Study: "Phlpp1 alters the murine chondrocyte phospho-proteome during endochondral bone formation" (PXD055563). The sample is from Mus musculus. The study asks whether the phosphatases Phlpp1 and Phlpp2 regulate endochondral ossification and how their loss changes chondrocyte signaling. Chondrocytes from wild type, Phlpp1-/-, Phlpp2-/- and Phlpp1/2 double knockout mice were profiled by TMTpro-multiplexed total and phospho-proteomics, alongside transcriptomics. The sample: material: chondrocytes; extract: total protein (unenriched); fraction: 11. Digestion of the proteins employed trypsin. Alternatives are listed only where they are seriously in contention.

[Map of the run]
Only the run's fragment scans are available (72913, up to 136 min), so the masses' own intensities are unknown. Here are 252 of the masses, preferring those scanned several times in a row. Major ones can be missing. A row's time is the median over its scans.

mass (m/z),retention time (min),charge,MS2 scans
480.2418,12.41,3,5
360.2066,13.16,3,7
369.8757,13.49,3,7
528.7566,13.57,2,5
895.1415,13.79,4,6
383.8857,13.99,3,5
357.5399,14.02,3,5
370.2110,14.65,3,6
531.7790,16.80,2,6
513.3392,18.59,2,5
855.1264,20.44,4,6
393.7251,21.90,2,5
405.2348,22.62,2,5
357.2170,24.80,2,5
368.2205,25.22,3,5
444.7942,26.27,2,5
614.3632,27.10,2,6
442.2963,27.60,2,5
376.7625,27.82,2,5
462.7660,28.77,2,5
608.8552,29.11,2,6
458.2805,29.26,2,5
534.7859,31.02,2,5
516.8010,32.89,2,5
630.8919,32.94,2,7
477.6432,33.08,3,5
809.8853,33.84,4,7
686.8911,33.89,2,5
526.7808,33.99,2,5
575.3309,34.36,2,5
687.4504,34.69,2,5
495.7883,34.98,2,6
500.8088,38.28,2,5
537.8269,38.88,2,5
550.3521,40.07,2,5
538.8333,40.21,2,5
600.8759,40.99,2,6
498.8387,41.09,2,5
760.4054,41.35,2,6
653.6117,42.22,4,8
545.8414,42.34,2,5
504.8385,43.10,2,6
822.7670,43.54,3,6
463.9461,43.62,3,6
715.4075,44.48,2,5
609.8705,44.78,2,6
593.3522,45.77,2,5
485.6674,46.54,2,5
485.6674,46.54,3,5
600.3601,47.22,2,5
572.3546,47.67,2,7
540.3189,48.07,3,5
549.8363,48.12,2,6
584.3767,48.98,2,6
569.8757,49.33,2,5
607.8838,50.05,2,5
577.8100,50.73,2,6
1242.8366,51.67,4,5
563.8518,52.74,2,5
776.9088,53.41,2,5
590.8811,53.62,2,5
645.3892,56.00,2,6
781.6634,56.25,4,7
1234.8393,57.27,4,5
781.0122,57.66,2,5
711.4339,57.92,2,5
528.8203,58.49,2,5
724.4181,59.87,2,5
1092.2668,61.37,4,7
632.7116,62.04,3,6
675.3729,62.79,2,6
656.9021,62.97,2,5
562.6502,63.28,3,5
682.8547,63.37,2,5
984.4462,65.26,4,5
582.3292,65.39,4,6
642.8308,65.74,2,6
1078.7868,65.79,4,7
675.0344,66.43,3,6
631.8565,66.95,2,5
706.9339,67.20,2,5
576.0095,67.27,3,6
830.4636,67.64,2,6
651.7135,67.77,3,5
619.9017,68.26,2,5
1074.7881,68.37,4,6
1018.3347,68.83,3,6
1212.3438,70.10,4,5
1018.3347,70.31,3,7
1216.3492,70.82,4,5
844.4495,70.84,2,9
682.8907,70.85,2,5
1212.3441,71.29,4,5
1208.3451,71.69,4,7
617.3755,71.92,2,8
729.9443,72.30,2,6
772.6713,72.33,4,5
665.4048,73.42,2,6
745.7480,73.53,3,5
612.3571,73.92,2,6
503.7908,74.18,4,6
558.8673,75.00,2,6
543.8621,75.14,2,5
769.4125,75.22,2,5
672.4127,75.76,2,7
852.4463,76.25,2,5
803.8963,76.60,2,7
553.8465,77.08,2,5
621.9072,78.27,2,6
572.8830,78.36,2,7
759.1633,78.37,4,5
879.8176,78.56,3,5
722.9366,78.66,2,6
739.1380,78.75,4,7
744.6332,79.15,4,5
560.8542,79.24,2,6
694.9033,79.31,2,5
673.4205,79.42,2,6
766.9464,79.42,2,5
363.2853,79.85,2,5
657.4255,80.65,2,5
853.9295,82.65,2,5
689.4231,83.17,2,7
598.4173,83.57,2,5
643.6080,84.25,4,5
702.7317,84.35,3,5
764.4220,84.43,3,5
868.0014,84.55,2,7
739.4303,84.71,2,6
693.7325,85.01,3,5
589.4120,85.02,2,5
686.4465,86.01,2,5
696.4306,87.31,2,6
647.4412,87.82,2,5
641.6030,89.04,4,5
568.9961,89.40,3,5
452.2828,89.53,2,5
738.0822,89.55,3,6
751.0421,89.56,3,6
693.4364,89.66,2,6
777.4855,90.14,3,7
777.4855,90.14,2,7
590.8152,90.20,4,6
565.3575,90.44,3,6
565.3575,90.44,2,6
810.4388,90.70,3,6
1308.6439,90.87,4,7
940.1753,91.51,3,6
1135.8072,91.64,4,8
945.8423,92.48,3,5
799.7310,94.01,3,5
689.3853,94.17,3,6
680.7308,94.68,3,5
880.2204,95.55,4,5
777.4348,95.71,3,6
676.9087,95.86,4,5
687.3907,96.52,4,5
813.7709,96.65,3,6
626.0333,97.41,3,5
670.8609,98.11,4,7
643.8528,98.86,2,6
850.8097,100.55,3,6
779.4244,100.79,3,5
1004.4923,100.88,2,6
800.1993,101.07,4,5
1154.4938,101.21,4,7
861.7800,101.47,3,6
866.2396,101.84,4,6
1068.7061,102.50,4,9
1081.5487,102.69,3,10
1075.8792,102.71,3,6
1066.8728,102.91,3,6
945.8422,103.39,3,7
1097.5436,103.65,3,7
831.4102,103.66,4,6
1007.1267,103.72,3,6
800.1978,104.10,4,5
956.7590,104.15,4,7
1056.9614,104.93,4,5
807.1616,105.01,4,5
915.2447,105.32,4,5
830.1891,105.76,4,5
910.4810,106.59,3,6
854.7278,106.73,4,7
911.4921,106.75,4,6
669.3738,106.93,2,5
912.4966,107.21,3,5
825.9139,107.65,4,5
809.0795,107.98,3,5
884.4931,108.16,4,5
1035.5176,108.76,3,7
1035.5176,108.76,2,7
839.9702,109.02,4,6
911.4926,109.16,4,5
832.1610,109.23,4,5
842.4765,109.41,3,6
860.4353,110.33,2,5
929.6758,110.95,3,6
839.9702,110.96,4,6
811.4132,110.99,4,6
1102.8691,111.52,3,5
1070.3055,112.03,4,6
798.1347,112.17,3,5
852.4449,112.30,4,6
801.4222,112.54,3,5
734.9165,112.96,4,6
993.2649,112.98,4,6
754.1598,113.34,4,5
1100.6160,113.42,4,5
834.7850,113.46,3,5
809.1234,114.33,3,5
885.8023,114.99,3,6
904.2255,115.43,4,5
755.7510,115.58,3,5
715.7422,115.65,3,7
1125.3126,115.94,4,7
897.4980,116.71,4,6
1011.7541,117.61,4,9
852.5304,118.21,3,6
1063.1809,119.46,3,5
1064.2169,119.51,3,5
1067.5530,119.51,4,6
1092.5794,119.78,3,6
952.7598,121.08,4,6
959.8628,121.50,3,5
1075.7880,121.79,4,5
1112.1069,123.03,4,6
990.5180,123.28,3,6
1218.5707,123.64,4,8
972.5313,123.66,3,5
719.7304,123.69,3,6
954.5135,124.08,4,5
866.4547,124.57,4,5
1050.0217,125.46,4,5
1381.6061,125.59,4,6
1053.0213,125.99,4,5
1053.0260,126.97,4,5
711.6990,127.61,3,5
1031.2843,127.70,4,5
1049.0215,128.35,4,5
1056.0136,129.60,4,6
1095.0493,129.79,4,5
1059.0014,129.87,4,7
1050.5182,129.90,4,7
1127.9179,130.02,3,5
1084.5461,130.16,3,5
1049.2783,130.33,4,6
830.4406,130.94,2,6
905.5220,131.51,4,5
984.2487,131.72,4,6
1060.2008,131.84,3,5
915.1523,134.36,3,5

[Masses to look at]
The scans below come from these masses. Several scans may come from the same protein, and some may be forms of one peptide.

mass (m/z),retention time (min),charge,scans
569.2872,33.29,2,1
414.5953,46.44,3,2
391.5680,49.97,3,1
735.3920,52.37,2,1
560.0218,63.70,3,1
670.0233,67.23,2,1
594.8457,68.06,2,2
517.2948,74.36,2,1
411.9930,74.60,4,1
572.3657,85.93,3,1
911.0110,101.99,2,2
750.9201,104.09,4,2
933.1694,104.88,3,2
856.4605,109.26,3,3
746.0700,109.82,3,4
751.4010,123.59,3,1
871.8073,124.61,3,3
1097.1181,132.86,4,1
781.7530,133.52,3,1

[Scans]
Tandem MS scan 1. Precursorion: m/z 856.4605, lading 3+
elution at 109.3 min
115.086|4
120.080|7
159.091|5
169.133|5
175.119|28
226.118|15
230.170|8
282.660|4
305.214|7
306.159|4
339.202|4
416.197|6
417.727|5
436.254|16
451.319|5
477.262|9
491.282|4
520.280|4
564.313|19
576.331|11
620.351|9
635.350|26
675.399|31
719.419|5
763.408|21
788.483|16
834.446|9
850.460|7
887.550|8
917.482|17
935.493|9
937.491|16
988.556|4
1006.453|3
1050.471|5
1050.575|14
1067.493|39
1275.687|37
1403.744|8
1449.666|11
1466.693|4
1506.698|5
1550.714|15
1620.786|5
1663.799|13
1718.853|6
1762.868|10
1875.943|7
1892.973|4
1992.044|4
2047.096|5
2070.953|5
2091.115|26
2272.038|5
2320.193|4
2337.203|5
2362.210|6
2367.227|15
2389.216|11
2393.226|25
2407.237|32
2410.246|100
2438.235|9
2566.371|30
ID: [TMTpro]-GDVVIVLTGWRPGSGFTNTMR
P(correct): 99%
Alternatives: none close
Explained peaks: F immonium (120.080), W immonium (159.091), y1 (175.119), whole tag (305.214), y2 (306.159), b2 (477.262), b3 (576.331), b4 (675.399), b5 (788.483), prec-H2O^3 (850.460), b6 (887.550), y10-NH3 (1050.471), y10 (1067.493), y13-NH3 (1449.666), y13 (1466.693), y14-NH3 (1550.714), y15-NH3 (1663.799), y16-NH3 (1762.868), y17-NH3 (1875.943), y17 (1892.973), y18 (1992.044), y19 (2091.115)
Further peaks fit a co-eluting peptide: [TMTpro]-MQAQATVEGAPQLSMVGLFQR/3 at m/z 856.12, with b2 (564.313), y5 (620.351), b3 (635.350), y6 (719.419), b4 (763.408), b5 (834.446), b6 (935.493), y8 (937.491), y9 (1050.575), y11 (1275.687), y13 (1403.744)

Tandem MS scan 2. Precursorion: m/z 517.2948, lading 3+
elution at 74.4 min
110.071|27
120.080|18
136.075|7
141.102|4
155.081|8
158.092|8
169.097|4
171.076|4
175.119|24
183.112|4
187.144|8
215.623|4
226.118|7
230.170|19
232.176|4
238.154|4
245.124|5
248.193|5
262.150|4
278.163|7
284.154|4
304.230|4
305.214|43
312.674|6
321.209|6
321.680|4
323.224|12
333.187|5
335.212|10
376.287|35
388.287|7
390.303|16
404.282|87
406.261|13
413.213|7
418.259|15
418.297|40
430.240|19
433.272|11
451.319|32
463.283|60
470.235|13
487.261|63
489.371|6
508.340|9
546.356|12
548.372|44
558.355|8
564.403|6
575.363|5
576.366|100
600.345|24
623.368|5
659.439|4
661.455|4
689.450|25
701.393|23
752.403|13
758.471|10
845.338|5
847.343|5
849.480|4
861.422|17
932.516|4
ID: [TMTpro]-TGIIC[Carbamidomethyl]TIGPASR
P(correct): 99%
Alternatives: none close
Explained peaks: PA-CO internal (141.102), GP internal (155.081), y1-NH3 (158.092), PA internal (169.097), y1 (175.119), y4^2 (215.623), GPA internal (226.118), y2-NH3 (245.124), y2 (262.150), whole tag (305.214), y3 (333.187), b1 (406.261), y4-NH3 (413.213), y4 (430.240), b2 (463.283), y5-NH3 (470.235), y5 (487.261), a3 (548.372), b3-H2O (558.355), b3 (576.366), y6 (600.345), a4 (661.455), b4 (689.450), y7 (701.393), b5 (849.480), y8 (861.422), b6-H2O (932.516)

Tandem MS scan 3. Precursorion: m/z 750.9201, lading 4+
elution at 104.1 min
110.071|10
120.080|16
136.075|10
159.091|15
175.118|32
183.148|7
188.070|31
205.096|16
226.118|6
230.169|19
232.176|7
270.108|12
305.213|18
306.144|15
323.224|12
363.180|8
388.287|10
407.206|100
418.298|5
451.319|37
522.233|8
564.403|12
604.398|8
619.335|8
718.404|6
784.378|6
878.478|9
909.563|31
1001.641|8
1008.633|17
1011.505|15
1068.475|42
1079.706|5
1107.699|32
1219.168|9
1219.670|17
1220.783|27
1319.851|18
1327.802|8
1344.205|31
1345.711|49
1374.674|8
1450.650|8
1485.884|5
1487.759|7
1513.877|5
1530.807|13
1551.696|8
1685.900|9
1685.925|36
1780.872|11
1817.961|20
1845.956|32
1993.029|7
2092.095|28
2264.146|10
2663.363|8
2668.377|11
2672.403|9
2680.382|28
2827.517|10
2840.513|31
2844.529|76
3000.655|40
ID: [TMTpro]-K[TMTpro]GDVVIVLTGWRPGSGFTN[Deamidated]TMR
P(correct): 90%
Alternatives: none close
Explained peaks: F immonium (120.080), W immonium (159.091), y1 (175.118), whole tag (305.213), GFT internal (306.144), y3 (407.206), y4 (522.233), b3 (909.563), b4 (1008.633), y10 (1068.475), a5 (1079.706), b5 (1107.699), b6 (1220.783), b7 (1319.851), y13-NH3 (1450.650), y14-NH3 (1551.696), y16 (1780.872), y18 (1993.029), y19 (2092.095), y21 (2264.146), prec (3000.655)

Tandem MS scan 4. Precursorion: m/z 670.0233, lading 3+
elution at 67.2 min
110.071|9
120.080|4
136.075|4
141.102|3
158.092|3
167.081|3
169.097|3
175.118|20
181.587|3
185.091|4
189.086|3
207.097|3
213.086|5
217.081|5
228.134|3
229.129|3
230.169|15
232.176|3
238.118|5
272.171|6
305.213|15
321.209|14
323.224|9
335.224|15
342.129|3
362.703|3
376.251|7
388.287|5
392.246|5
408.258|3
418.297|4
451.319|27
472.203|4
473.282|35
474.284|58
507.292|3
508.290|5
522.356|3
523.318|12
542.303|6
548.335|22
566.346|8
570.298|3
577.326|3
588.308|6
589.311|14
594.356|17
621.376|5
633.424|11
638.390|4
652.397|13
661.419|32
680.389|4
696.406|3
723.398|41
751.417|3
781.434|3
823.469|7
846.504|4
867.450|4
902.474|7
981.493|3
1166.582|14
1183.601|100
ID: [TMTpro]-AFAEVSSTETNDK[TMTpro] via the M+1 peak
P(correct): 99%
Alternatives: none close
Explained peaks: F immonium (120.080), whole tag (305.213), b1 (376.251), y1 (451.319), b2 (523.318), y2-H2O (548.335), y2 (566.346), b3 (594.356), y3 (680.389), b4 (723.398), y4 (781.434)

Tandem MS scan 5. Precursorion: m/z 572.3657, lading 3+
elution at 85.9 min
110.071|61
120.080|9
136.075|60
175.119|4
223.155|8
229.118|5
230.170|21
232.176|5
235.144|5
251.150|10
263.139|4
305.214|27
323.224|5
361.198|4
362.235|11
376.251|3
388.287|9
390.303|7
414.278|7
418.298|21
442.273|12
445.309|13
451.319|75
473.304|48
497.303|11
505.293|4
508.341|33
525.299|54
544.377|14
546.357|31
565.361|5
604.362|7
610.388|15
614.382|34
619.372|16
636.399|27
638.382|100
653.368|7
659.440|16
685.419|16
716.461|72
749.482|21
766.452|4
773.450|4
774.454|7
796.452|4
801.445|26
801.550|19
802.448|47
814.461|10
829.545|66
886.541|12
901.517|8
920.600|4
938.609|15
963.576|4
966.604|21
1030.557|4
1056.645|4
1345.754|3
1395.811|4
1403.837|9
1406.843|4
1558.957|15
ID: [TMTpro]-LQLGLHLQGK[TMTpro]
P(correct): 99%
Alternatives: none close
Explained peaks: H immonium (110.071), whole tag (305.214), a1 (390.303), b1 (418.298), y1 (451.319), y2 (508.341), b2 (546.357), y3-NH3 (619.372), y3 (636.399), b3 (659.440), b4 (716.461), y4 (749.482), a5 (801.550), b5 (829.545), y5 (886.541), a6 (938.609), b6 (966.604), y7 (1056.645)

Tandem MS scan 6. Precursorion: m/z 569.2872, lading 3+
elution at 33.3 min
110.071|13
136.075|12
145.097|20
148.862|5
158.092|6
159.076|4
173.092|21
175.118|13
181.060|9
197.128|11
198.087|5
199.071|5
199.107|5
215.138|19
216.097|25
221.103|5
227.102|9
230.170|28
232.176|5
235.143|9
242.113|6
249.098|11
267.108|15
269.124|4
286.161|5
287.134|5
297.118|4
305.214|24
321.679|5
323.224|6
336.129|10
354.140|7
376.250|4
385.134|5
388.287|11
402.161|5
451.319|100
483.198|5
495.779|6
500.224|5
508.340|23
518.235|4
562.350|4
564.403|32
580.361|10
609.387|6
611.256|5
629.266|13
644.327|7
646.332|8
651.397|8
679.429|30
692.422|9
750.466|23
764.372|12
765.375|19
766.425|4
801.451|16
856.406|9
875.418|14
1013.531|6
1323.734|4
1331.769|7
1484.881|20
ID: EHSFQPEQNTGK[TMTpro]
P(correct): 99%
Alternatives: none close
Explained peaks: H immonium (110.071), b2-H2O (249.098), b2 (267.108), whole tag (305.214), b3-H2O (336.129), b3 (354.140), y1 (451.319), b4-H2O (483.198), HSFQ internal (500.224), y2 (508.340), y3 (609.387), b5-H2O (611.256), b5 (629.266)

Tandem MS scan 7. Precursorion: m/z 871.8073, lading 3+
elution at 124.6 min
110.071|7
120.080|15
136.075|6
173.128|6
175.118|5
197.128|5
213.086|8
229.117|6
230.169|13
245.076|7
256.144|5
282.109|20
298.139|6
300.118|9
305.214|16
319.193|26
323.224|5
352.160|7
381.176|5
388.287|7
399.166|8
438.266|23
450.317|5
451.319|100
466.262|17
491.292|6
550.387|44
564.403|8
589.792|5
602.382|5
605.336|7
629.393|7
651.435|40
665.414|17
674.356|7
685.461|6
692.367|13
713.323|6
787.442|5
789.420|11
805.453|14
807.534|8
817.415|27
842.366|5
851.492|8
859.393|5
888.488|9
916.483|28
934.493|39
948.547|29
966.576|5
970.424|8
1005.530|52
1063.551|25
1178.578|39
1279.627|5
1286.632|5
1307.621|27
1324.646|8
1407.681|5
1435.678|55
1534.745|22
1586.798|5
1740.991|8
ID: [TMTpro]-WNSLEAPDSVLFPWDVK[TMTpro] via the M+2 peak
P(correct): 99%
Alternatives: none close
Explained peaks: F immonium (120.080), PD internal (213.086), PDS-H2O internal (282.109), EAP internal (298.139), PDS internal (300.118), whole tag (305.214), PWD internal (399.166), y1 (451.319), y5-NH3^2 (466.262), b1 (491.292), y2 (550.387), b2 (605.336), y3 (665.414), b3-H2O (674.356), b3 (692.367), b4-H2O (787.442), b4 (805.453), y4 (851.492), b5-H2O (916.483), b5 (934.493), y5 (948.547), b6 (1005.530), b9-H2O (1286.632)

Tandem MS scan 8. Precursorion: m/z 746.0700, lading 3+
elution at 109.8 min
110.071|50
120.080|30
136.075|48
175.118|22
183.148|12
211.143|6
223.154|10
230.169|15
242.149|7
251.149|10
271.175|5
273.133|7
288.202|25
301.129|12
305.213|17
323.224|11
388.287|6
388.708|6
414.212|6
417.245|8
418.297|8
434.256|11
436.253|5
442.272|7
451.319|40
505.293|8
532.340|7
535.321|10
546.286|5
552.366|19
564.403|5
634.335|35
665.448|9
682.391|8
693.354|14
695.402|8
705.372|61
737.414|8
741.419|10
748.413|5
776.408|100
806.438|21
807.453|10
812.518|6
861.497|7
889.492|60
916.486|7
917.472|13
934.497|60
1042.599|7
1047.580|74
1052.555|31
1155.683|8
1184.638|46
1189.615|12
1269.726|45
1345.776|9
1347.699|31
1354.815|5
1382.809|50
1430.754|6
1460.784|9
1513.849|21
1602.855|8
ID: [TMTpro]-EAEAAIYHLQLFEELR
P(correct): 99%
Alternatives: none close
Explained peaks: H immonium (110.071), F immonium (120.080), Y immonium (136.075), y1 (175.118), HL-CO internal (223.154), LQ internal (242.149), HL internal (251.149), y2-NH3 (271.175), YH-CO internal (273.133), y2 (288.202), YH internal (301.129), whole tag (305.213), IYH internal (414.212), y3 (417.245), b1 (434.256), b2 (505.293), y4 (546.286), b3 (634.335), y5 (693.354), b4 (705.372), a5 (748.413), b5 (776.408), y6 (806.438), a6 (861.497), b6 (889.492), y7-H2O (916.486), y7-NH3 (917.472), y7 (934.497), y8 (1047.580), b7 (1052.555), y9 (1184.638), b8 (1189.615), y10 (1347.699), b10 (1430.754), y11 (1460.784), y13 (1602.855)

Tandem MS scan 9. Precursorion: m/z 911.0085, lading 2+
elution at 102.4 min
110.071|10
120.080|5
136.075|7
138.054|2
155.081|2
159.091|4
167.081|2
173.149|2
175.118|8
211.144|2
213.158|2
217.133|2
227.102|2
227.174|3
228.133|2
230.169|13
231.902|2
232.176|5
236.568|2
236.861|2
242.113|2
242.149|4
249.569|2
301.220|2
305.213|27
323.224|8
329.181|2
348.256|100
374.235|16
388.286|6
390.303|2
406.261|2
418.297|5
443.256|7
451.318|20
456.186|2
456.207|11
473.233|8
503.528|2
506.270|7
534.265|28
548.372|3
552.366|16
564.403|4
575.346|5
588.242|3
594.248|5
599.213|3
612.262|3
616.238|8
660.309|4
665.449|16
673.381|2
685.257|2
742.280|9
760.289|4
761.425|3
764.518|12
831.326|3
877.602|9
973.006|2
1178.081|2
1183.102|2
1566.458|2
ID: [TMTpro]-C[Trioxidation]C[Carbamidomethyl]SGAIIVLTK[TMTpro]
P(correct): 90%
Alternatives: none close
Explained peaks: GAI internal (242.149), whole tag (305.213), SGAI internal (329.181), y1 (451.318), b1 (456.207), y2 (552.366), a2 (588.242), b2 (616.238), y3 (665.449), b3-H2O (685.257), b4-H2O (742.280), b4 (760.289), y4 (764.518), b5 (831.326), y5 (877.602)

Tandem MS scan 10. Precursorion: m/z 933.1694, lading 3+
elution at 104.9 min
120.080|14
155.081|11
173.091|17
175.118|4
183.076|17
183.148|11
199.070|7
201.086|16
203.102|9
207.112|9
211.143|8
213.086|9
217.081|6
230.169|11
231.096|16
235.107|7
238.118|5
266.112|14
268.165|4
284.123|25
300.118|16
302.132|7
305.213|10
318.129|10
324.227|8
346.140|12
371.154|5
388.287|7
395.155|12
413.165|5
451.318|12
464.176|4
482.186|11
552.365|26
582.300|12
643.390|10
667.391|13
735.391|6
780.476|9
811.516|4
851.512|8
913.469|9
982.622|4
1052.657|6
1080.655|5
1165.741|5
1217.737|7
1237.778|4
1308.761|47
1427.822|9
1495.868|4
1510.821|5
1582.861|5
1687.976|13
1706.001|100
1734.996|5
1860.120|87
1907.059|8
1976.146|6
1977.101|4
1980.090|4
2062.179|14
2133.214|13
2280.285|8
ID: EATESFASDPILYRPVAVALDTK[TMTpro]
P(correct): 99%
Alternatives: none close
Explained peaks: F immonium (120.080), a2 (173.091), b2-H2O (183.076), b2 (201.086), PVA internal (268.165), b3-H2O (284.123), SDP internal (300.118), b3 (302.132), whole tag (305.213), TES internal (318.129), PIL internal (324.227), ASDP internal (371.154), b4-H2O (413.165), y1 (451.318), y2 (552.365), PILYR internal (643.390), y3 (667.391), y4 (780.476), y5 (851.512), y9 (1217.737), y14 (1860.120), y16 (2062.179), y17 (2133.214), y18 (2280.285)

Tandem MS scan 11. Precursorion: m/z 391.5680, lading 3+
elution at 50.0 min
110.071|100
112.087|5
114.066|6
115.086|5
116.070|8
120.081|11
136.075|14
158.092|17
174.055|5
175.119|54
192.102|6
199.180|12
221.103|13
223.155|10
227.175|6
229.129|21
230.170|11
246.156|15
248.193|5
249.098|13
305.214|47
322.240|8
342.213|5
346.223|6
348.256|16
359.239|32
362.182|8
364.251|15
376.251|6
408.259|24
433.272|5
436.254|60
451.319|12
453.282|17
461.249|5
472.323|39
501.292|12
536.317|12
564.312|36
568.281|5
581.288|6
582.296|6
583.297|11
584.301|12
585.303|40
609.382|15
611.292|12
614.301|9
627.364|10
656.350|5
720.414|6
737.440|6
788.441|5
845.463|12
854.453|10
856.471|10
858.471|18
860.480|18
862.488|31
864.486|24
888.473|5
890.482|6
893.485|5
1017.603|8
ID: [TMTpro]-MQHLIAR
P(correct): 99%
Alternatives: none close
Explained peaks: H immonium (110.071), R-NH3 immonium (112.087), y1-NH3 (158.092), y1 (175.119), LI-CO internal (199.180), LI internal (227.175), y2-NH3 (229.129), y2 (246.156), whole tag (305.214), y3-NH3 (342.213), y3 (359.239), a1 (408.259), b1 (436.254), y4 (472.323), a2 (536.317), b2 (564.312), y5 (609.382), y6-NH3 (720.414), y6 (737.440)

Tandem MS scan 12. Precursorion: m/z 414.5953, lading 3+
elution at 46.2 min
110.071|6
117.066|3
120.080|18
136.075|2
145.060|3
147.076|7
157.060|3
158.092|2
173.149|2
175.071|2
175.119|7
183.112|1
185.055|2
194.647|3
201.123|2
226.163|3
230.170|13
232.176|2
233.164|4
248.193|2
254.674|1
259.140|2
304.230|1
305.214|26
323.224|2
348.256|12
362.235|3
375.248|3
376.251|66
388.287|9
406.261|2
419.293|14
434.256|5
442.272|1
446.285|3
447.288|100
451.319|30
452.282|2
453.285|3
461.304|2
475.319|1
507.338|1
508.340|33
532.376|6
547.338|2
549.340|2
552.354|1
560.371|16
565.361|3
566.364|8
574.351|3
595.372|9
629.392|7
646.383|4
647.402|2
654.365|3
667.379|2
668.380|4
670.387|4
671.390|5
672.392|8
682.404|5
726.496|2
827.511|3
ID: [TMTpro]-AAISSGK[TMTpro]
P(correct): 99%
Alternatives: none close
Explained peaks: SG-CO internal (117.066), SG internal (145.060), SS-CO internal (147.076), SS-H2O internal (157.060), SS internal (175.071), IS-H2O internal (183.112), IS internal (201.123), y1^2 (226.163), y2^2 (254.674), whole tag (305.214), a1 (348.256), b1 (376.251), a2 (419.293), b2 (447.288), y1 (451.319), y2 (508.340), a3 (532.376), b3 (560.371), y3 (595.372), b4-H2O (629.392), b4 (647.402), y4 (682.404)

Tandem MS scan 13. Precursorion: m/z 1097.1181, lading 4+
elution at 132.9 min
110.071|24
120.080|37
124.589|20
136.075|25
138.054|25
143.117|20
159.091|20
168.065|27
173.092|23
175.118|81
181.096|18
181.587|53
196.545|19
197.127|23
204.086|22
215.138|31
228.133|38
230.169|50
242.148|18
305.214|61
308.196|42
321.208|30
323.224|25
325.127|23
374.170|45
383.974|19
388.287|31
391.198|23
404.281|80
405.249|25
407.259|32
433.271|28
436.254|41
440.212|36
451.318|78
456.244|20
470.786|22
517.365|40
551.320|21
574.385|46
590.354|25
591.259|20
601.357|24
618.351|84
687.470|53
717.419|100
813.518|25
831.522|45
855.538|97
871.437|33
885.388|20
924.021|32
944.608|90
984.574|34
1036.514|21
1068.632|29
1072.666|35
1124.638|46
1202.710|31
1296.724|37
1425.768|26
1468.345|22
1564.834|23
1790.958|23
ID: [TMTpro]-VLGISGLQELTLENLEVTGTAPPPLLEATGPDLNILNLR
P(correct): 90%
Alternatives: none close
Explained peaks: y1 (175.118), whole tag (305.214), PPL internal (308.196), b1 (404.281), PPPL internal (405.249), PDLN internal (440.212), NLEV internal (456.244), b2 (517.365), b3 (574.385), b4 (687.470), b6-H2O (813.518), b6 (831.522), y7 (855.538), b7 (944.608), b8 (1072.666), y10 (1124.638), y12 (1296.724), y13 (1425.768)

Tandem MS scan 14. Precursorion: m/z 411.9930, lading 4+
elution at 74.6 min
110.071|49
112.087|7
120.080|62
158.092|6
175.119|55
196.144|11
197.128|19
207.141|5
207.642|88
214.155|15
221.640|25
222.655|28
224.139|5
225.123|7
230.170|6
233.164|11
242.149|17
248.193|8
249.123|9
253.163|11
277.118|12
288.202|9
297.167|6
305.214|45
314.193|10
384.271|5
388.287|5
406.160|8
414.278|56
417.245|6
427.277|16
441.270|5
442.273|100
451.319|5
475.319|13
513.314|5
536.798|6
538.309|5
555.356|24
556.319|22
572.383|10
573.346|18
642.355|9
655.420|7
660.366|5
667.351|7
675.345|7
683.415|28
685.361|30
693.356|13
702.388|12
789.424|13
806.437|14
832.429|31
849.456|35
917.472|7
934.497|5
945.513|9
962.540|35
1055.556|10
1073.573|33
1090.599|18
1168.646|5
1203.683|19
ID: [TMTpro]-HLQLFEELRR
P(correct): 99%
Alternatives: none close
Explained peaks: H immonium (110.071), R-NH3 immonium (112.087), F immonium (120.080), y1-NH3 (158.092), y1 (175.119), LQ-CO internal (214.155), b1^2 (221.640), y3^2 (222.655), LQ internal (242.149), FE-CO internal (249.123), FE internal (277.118), whole tag (305.214), y2-NH3 (314.193), FEE internal (406.160), a1 (414.278), y3-NH3 (427.277), b1 (442.273), y8-H2O^2 (536.798), b2 (555.356), y4-NH3 (556.319), y4 (573.346), a3 (655.420), b3 (683.415), y5-NH3 (685.361), y5 (702.388), y6-NH3 (832.429), y6 (849.456), y7-NH3 (945.513), y7 (962.540), y8-NH3 (1073.573), y8 (1090.599), y9 (1203.683)

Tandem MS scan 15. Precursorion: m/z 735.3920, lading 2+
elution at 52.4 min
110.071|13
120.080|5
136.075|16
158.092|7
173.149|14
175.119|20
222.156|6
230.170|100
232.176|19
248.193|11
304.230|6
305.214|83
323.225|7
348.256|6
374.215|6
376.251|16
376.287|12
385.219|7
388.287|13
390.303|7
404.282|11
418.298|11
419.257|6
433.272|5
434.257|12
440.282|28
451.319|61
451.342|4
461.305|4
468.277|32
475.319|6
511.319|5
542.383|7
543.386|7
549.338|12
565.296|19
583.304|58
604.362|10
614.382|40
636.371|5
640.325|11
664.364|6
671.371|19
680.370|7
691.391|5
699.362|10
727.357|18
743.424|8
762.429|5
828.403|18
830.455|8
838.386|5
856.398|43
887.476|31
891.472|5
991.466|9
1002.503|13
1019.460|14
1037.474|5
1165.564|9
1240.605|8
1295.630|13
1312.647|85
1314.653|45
ID: [TMTpro]-YDGSEYK[TMTpro]
P(correct): 99%
Alternatives: none close
Explained peaks: Y immonium (136.075), whole tag (305.214), a1 (440.282), y1 (451.319), b1 (468.277), b2-H2O (565.296), b2 (583.304), y2 (614.382), b3 (640.325), a4 (699.362), b4 (727.357), y3 (743.424), a5 (828.403), y4 (830.455), b5-H2O (838.386), b5 (856.398), y5 (887.476), a6 (991.466), y6 (1002.503), b6 (1019.460)

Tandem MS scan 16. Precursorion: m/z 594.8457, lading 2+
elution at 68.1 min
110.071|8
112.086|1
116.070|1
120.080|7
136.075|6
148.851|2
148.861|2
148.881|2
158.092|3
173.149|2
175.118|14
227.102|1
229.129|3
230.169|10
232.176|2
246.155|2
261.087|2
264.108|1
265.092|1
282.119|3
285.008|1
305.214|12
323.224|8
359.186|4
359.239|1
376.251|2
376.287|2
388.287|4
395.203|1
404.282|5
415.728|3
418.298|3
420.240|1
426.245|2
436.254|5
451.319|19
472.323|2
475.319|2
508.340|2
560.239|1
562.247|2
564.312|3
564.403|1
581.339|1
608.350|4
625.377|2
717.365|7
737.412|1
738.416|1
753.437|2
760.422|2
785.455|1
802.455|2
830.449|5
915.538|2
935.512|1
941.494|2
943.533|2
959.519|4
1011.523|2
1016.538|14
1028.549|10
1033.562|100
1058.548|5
Against scan 11, this peptide measures about 15.99 Da heavier. Shared peaks include that scan's b1, b2, y1, y2, y3 and y4. Shifted by that mass: scan 11's y5 to 625.377, y6 to 753.437.
ID: [TMTpro]-MQH[Oxidation]LIAR
P(correct): 90%
Alternatives: none close
Explained peaks: H immonium (110.071), R-NH3 immonium (112.086), y1-NH3 (158.092), y1 (175.118), y2-NH3 (229.129), y2 (246.155), whole tag (305.214), y3 (359.239), b4^2 (415.728), b1 (436.254), y4 (472.323), b2 (564.312), y5-NH3 (608.350), y5 (625.377), b3 (717.365), y6 (753.437), a4 (802.455), b4 (830.449), a5 (915.538), b5 (943.533)

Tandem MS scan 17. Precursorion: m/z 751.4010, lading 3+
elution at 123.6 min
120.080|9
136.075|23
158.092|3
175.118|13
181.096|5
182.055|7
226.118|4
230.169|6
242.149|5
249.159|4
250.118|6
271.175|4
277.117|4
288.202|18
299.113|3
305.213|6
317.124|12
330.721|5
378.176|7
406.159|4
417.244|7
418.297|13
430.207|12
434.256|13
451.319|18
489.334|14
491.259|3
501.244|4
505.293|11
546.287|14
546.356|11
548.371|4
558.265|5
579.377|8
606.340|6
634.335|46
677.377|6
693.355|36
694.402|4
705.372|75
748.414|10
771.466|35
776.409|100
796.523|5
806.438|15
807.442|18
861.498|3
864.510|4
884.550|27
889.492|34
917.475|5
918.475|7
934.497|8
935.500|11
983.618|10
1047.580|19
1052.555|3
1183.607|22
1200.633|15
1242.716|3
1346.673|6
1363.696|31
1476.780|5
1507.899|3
Relative to scan 8, the neutral mass is about 15.99 Da heavier. Recurring here: that scan's y1, y2, y3, y4, y5, y6, y7 and y8. Moved by the same mass: scan 8's y9 to 1200.633, y10 to 1363.696, y11 to 1476.780.
ID: [TMTpro]-EAEAAIYH[Oxidation]LQLFEELR
P(correct): 90%
Alternatives: none close
Explained peaks: F immonium (120.080), Y immonium (136.075), y1-NH3 (158.092), y1 (175.118), LQ internal (242.149), y2-NH3 (271.175), FE internal (277.117), y2 (288.202), whole tag (305.213), YH[Oxidation] internal (317.124), FEE internal (406.159), y3 (417.244), IYH[Oxidation] internal (430.207), b1 (434.256), AIYH[Oxidation] internal (501.244), b2 (505.293), y4 (546.287), YH[Oxidation]LQ internal (558.265), a3 (606.340), b3 (634.335), a4 (677.377), y5 (693.355), b4 (705.372), a5 (748.414), b5 (776.409), y6 (806.438), a6 (861.498), b6 (889.492), y7-NH3 (917.475), b13^2 (918.475), y7 (934.497), y8 (1047.580), b7 (1052.555), y9-NH3 (1183.607), y9 (1200.633), y10-NH3 (1346.673), y10 (1363.696), y11 (1476.780)

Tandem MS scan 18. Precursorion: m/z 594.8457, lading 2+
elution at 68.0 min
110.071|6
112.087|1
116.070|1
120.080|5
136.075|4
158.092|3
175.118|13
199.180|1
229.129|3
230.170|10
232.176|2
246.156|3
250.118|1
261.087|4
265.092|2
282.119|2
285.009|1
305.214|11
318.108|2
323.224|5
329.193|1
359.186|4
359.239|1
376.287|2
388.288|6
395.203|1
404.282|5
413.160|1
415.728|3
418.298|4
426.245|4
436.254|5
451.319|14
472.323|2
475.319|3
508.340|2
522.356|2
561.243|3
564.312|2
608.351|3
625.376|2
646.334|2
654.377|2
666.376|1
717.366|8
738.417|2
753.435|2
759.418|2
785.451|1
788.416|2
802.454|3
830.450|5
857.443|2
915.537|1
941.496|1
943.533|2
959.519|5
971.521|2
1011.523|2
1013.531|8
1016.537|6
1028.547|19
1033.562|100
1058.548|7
The same precursor as scan 16 and at about the same time. The peaks in common include scan 16's b4^2, b5, y1, y2, y3, y4, y5 and y6.
ID: [TMTpro]-MQH[Oxidation]LIAR
P(correct): 90%
Alternatives: none close
Explained peaks: H immonium (110.071), R-NH3 immonium (112.087), y1-NH3 (158.092), y1 (175.118), y2-NH3 (229.129), y2 (246.156), whole tag (305.214), y3 (359.239), b4^2 (415.728), b1 (436.254), y4 (472.323), b2 (564.312), y5-NH3 (608.351), y5 (625.376), b3 (717.366), y6 (753.435), a4 (802.454), b4 (830.450), a5 (915.537), b5 (943.533)

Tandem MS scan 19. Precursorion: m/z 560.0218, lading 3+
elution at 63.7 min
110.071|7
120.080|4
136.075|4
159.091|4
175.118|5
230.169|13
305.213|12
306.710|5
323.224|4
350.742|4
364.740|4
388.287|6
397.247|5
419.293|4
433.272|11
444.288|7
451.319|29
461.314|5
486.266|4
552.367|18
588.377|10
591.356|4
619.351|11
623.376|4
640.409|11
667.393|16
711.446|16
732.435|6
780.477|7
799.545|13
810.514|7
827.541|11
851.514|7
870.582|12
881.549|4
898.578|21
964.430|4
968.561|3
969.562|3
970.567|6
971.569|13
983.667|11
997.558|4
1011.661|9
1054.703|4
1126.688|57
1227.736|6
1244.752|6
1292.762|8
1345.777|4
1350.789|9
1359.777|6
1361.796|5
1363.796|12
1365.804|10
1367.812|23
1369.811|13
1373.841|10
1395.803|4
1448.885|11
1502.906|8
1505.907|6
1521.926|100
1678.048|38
Relative to scan 10, the neutral mass is about 1119.44 Da lighter. The peaks in common include that scan's y1, y2, y3, y4 and y5.
ID: [TMTpro]-RPVAVALDTK[TMTpro]
P(correct): 99%
Alternatives: none close
Explained peaks: whole tag (305.213), b4^2 (364.740), y1 (451.319), b1 (461.314), y2 (552.367), b3-NH3 (640.409), y3 (667.393), b4-NH3 (711.446), y4 (780.477), a5 (799.545), b5-NH3 (810.514), b5 (827.541), y5 (851.514), a6 (870.582), b6-NH3 (881.549), b6 (898.578), a7 (983.667), b7 (1011.661), b8 (1126.688), b9 (1227.736), prec (1678.048)

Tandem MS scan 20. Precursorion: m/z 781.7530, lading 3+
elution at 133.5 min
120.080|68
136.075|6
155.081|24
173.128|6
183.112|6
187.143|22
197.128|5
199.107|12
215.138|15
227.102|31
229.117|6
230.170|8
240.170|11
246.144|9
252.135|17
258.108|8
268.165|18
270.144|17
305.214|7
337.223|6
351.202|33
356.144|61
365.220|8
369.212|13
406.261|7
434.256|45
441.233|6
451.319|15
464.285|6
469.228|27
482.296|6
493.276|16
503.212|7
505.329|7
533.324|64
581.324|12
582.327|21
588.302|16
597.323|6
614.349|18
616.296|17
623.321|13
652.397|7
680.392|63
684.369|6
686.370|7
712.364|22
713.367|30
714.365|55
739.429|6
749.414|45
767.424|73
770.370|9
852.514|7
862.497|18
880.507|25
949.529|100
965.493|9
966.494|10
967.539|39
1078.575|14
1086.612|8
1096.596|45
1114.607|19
ID: [TMTpro]-EVFSLSFPEELFPGITLN
P(correct): 99%
Alternatives: none close
Explained peaks: F immonium (120.080), PG internal (155.081), IT-CO internal (187.143), IT-H2O internal (197.128), PE-CO internal (199.107), IT internal (215.138), PE internal (227.102), y2-NH3 (229.117), y2 (246.144), PGI internal (268.165), whole tag (305.214), PEE internal (356.144), PGIT internal (369.212), a1 (406.261), b1 (434.256), PEEL internal (469.228), PGITL internal (482.296), FPEE internal (503.212), a2 (505.329), b2 (533.324), y6-NH3 (597.323), y6 (614.349), PEELF internal (616.296), a3 (652.397), b3 (680.392), a4 (739.429), b4-H2O (749.414), b4 (767.424), a5 (852.514), b5-H2O (862.497), b5 (880.507), b6-H2O (949.529), b6 (967.539), a7 (1086.612), b7-H2O (1096.596), b7 (1114.607)

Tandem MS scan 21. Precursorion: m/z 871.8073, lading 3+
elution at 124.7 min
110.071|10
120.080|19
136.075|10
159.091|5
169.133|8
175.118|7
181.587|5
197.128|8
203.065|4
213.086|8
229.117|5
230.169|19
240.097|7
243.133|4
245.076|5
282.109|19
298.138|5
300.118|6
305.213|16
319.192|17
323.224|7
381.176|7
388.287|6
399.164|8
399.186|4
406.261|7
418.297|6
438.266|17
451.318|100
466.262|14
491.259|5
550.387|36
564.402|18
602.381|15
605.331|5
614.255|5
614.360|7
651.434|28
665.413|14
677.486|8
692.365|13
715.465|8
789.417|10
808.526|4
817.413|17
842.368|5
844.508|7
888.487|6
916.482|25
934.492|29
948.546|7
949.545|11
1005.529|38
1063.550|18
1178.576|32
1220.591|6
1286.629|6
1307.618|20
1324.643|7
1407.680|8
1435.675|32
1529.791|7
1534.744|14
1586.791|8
ID: [TMTpro]-WNSLEAPDSVLFPWDVK[TMTpro] via the M+2 peak
P(correct): 99%
Alternatives: none close
Explained peaks: F immonium (120.080), W immonium (159.091), PDS-H2O internal (282.109), EAP internal (298.138), PDS internal (300.118), whole tag (305.213), PWD internal (399.164), PDSV internal (399.186), y1 (451.318), y5-NH3^2 (466.262), y2 (550.387), b2 (605.331), y3 (665.413), b3 (692.365), b5-H2O (916.482), b5 (934.492), y5 (948.546), y5 iso1 (949.545), b6 (1005.529), b9-H2O (1286.629)

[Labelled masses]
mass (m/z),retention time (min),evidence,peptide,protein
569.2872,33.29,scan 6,EHSFQPEQNTGK[TMTpro],Wdr18
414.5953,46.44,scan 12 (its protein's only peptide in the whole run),[TMTpro]-AAISSGK[TMTpro],Chd3 (rests on one peptide)
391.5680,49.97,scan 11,[TMTpro]-MQHLIAR,Pkm
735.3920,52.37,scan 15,[TMTpro]-YDGSEYK[TMTpro],Ireb2
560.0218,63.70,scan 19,[TMTpro]-RPVAVALDTK[TMTpro],Pkm
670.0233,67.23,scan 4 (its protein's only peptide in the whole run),[TMTpro]-AFAEVSSTETNDK[TMTpro] via the M+1 peak,Kif15 (rests on one peptide)
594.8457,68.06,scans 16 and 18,[TMTpro]-MQH[Oxidation]LIAR,Pkm
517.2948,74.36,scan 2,[TMTpro]-TGIIC[Carbamidomethyl]TIGPASR,Pkm
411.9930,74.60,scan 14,[TMTpro]-HLQLFEELRR,Pkm
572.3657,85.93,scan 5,[TMTpro]-LQLGLHLQGK[TMTpro],Wdr18
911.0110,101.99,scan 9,[TMTpro]-C[Trioxidation]C[Carbamidomethyl]SGAIIVLTK[TMTpro],Pkm
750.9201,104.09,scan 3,[TMTpro]-K[TMTpro]GDVVIVLTGWRPGSGFTN[Deamidated]TMR,Pkm
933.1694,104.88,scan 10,EATESFASDPILYRPVAVALDTK[TMTpro],Pkm
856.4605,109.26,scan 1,[TMTpro]-GDVVIVLTGWRPGSGFTNTMR,Pkm
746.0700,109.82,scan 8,[TMTpro]-EAEAAIYHLQLFEELR,Pkm
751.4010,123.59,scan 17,[TMTpro]-EAEAAIYH[Oxidation]LQLFEELR,Pkm
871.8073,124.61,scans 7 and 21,[TMTpro]-WNSLEAPDSVLFPWDVK[TMTpro] via the M+2 peak,Ireb2
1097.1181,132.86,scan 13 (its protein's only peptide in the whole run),[TMTpro]-VLGISGLQELTLENLEVTGTAPPPLLEATGPDLNILNLR,Cd14 (rests on one peptide)
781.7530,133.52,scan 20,[TMTpro]-EVFSLSFPEELFPGITLN,Ireb2

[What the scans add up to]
- Scans 1, 2, 3, 8, 9, 10, 11, 14, 16, 17, 18 and 19: 9 peptides of Pyruvate kinase PKM (Pkm, P52480). These scans cover residues 45-56, 93-115, 377-400, 423-433 and 505-526 of its 531 residues.
- Scans 5 and 6: 2 peptides of WD repeat-containing protein 18 (Wdr18, Q4VBE8). These scans cover residues 252-263 and 359-368 of its 431 residues.
- Scans 7, 15, 20 and 21: 3 peptides of Iron-responsive element-binding protein 2 (Ireb2, Q811J3). These scans cover residues 492-498, 698-714 and 908-925 of its 963 residues.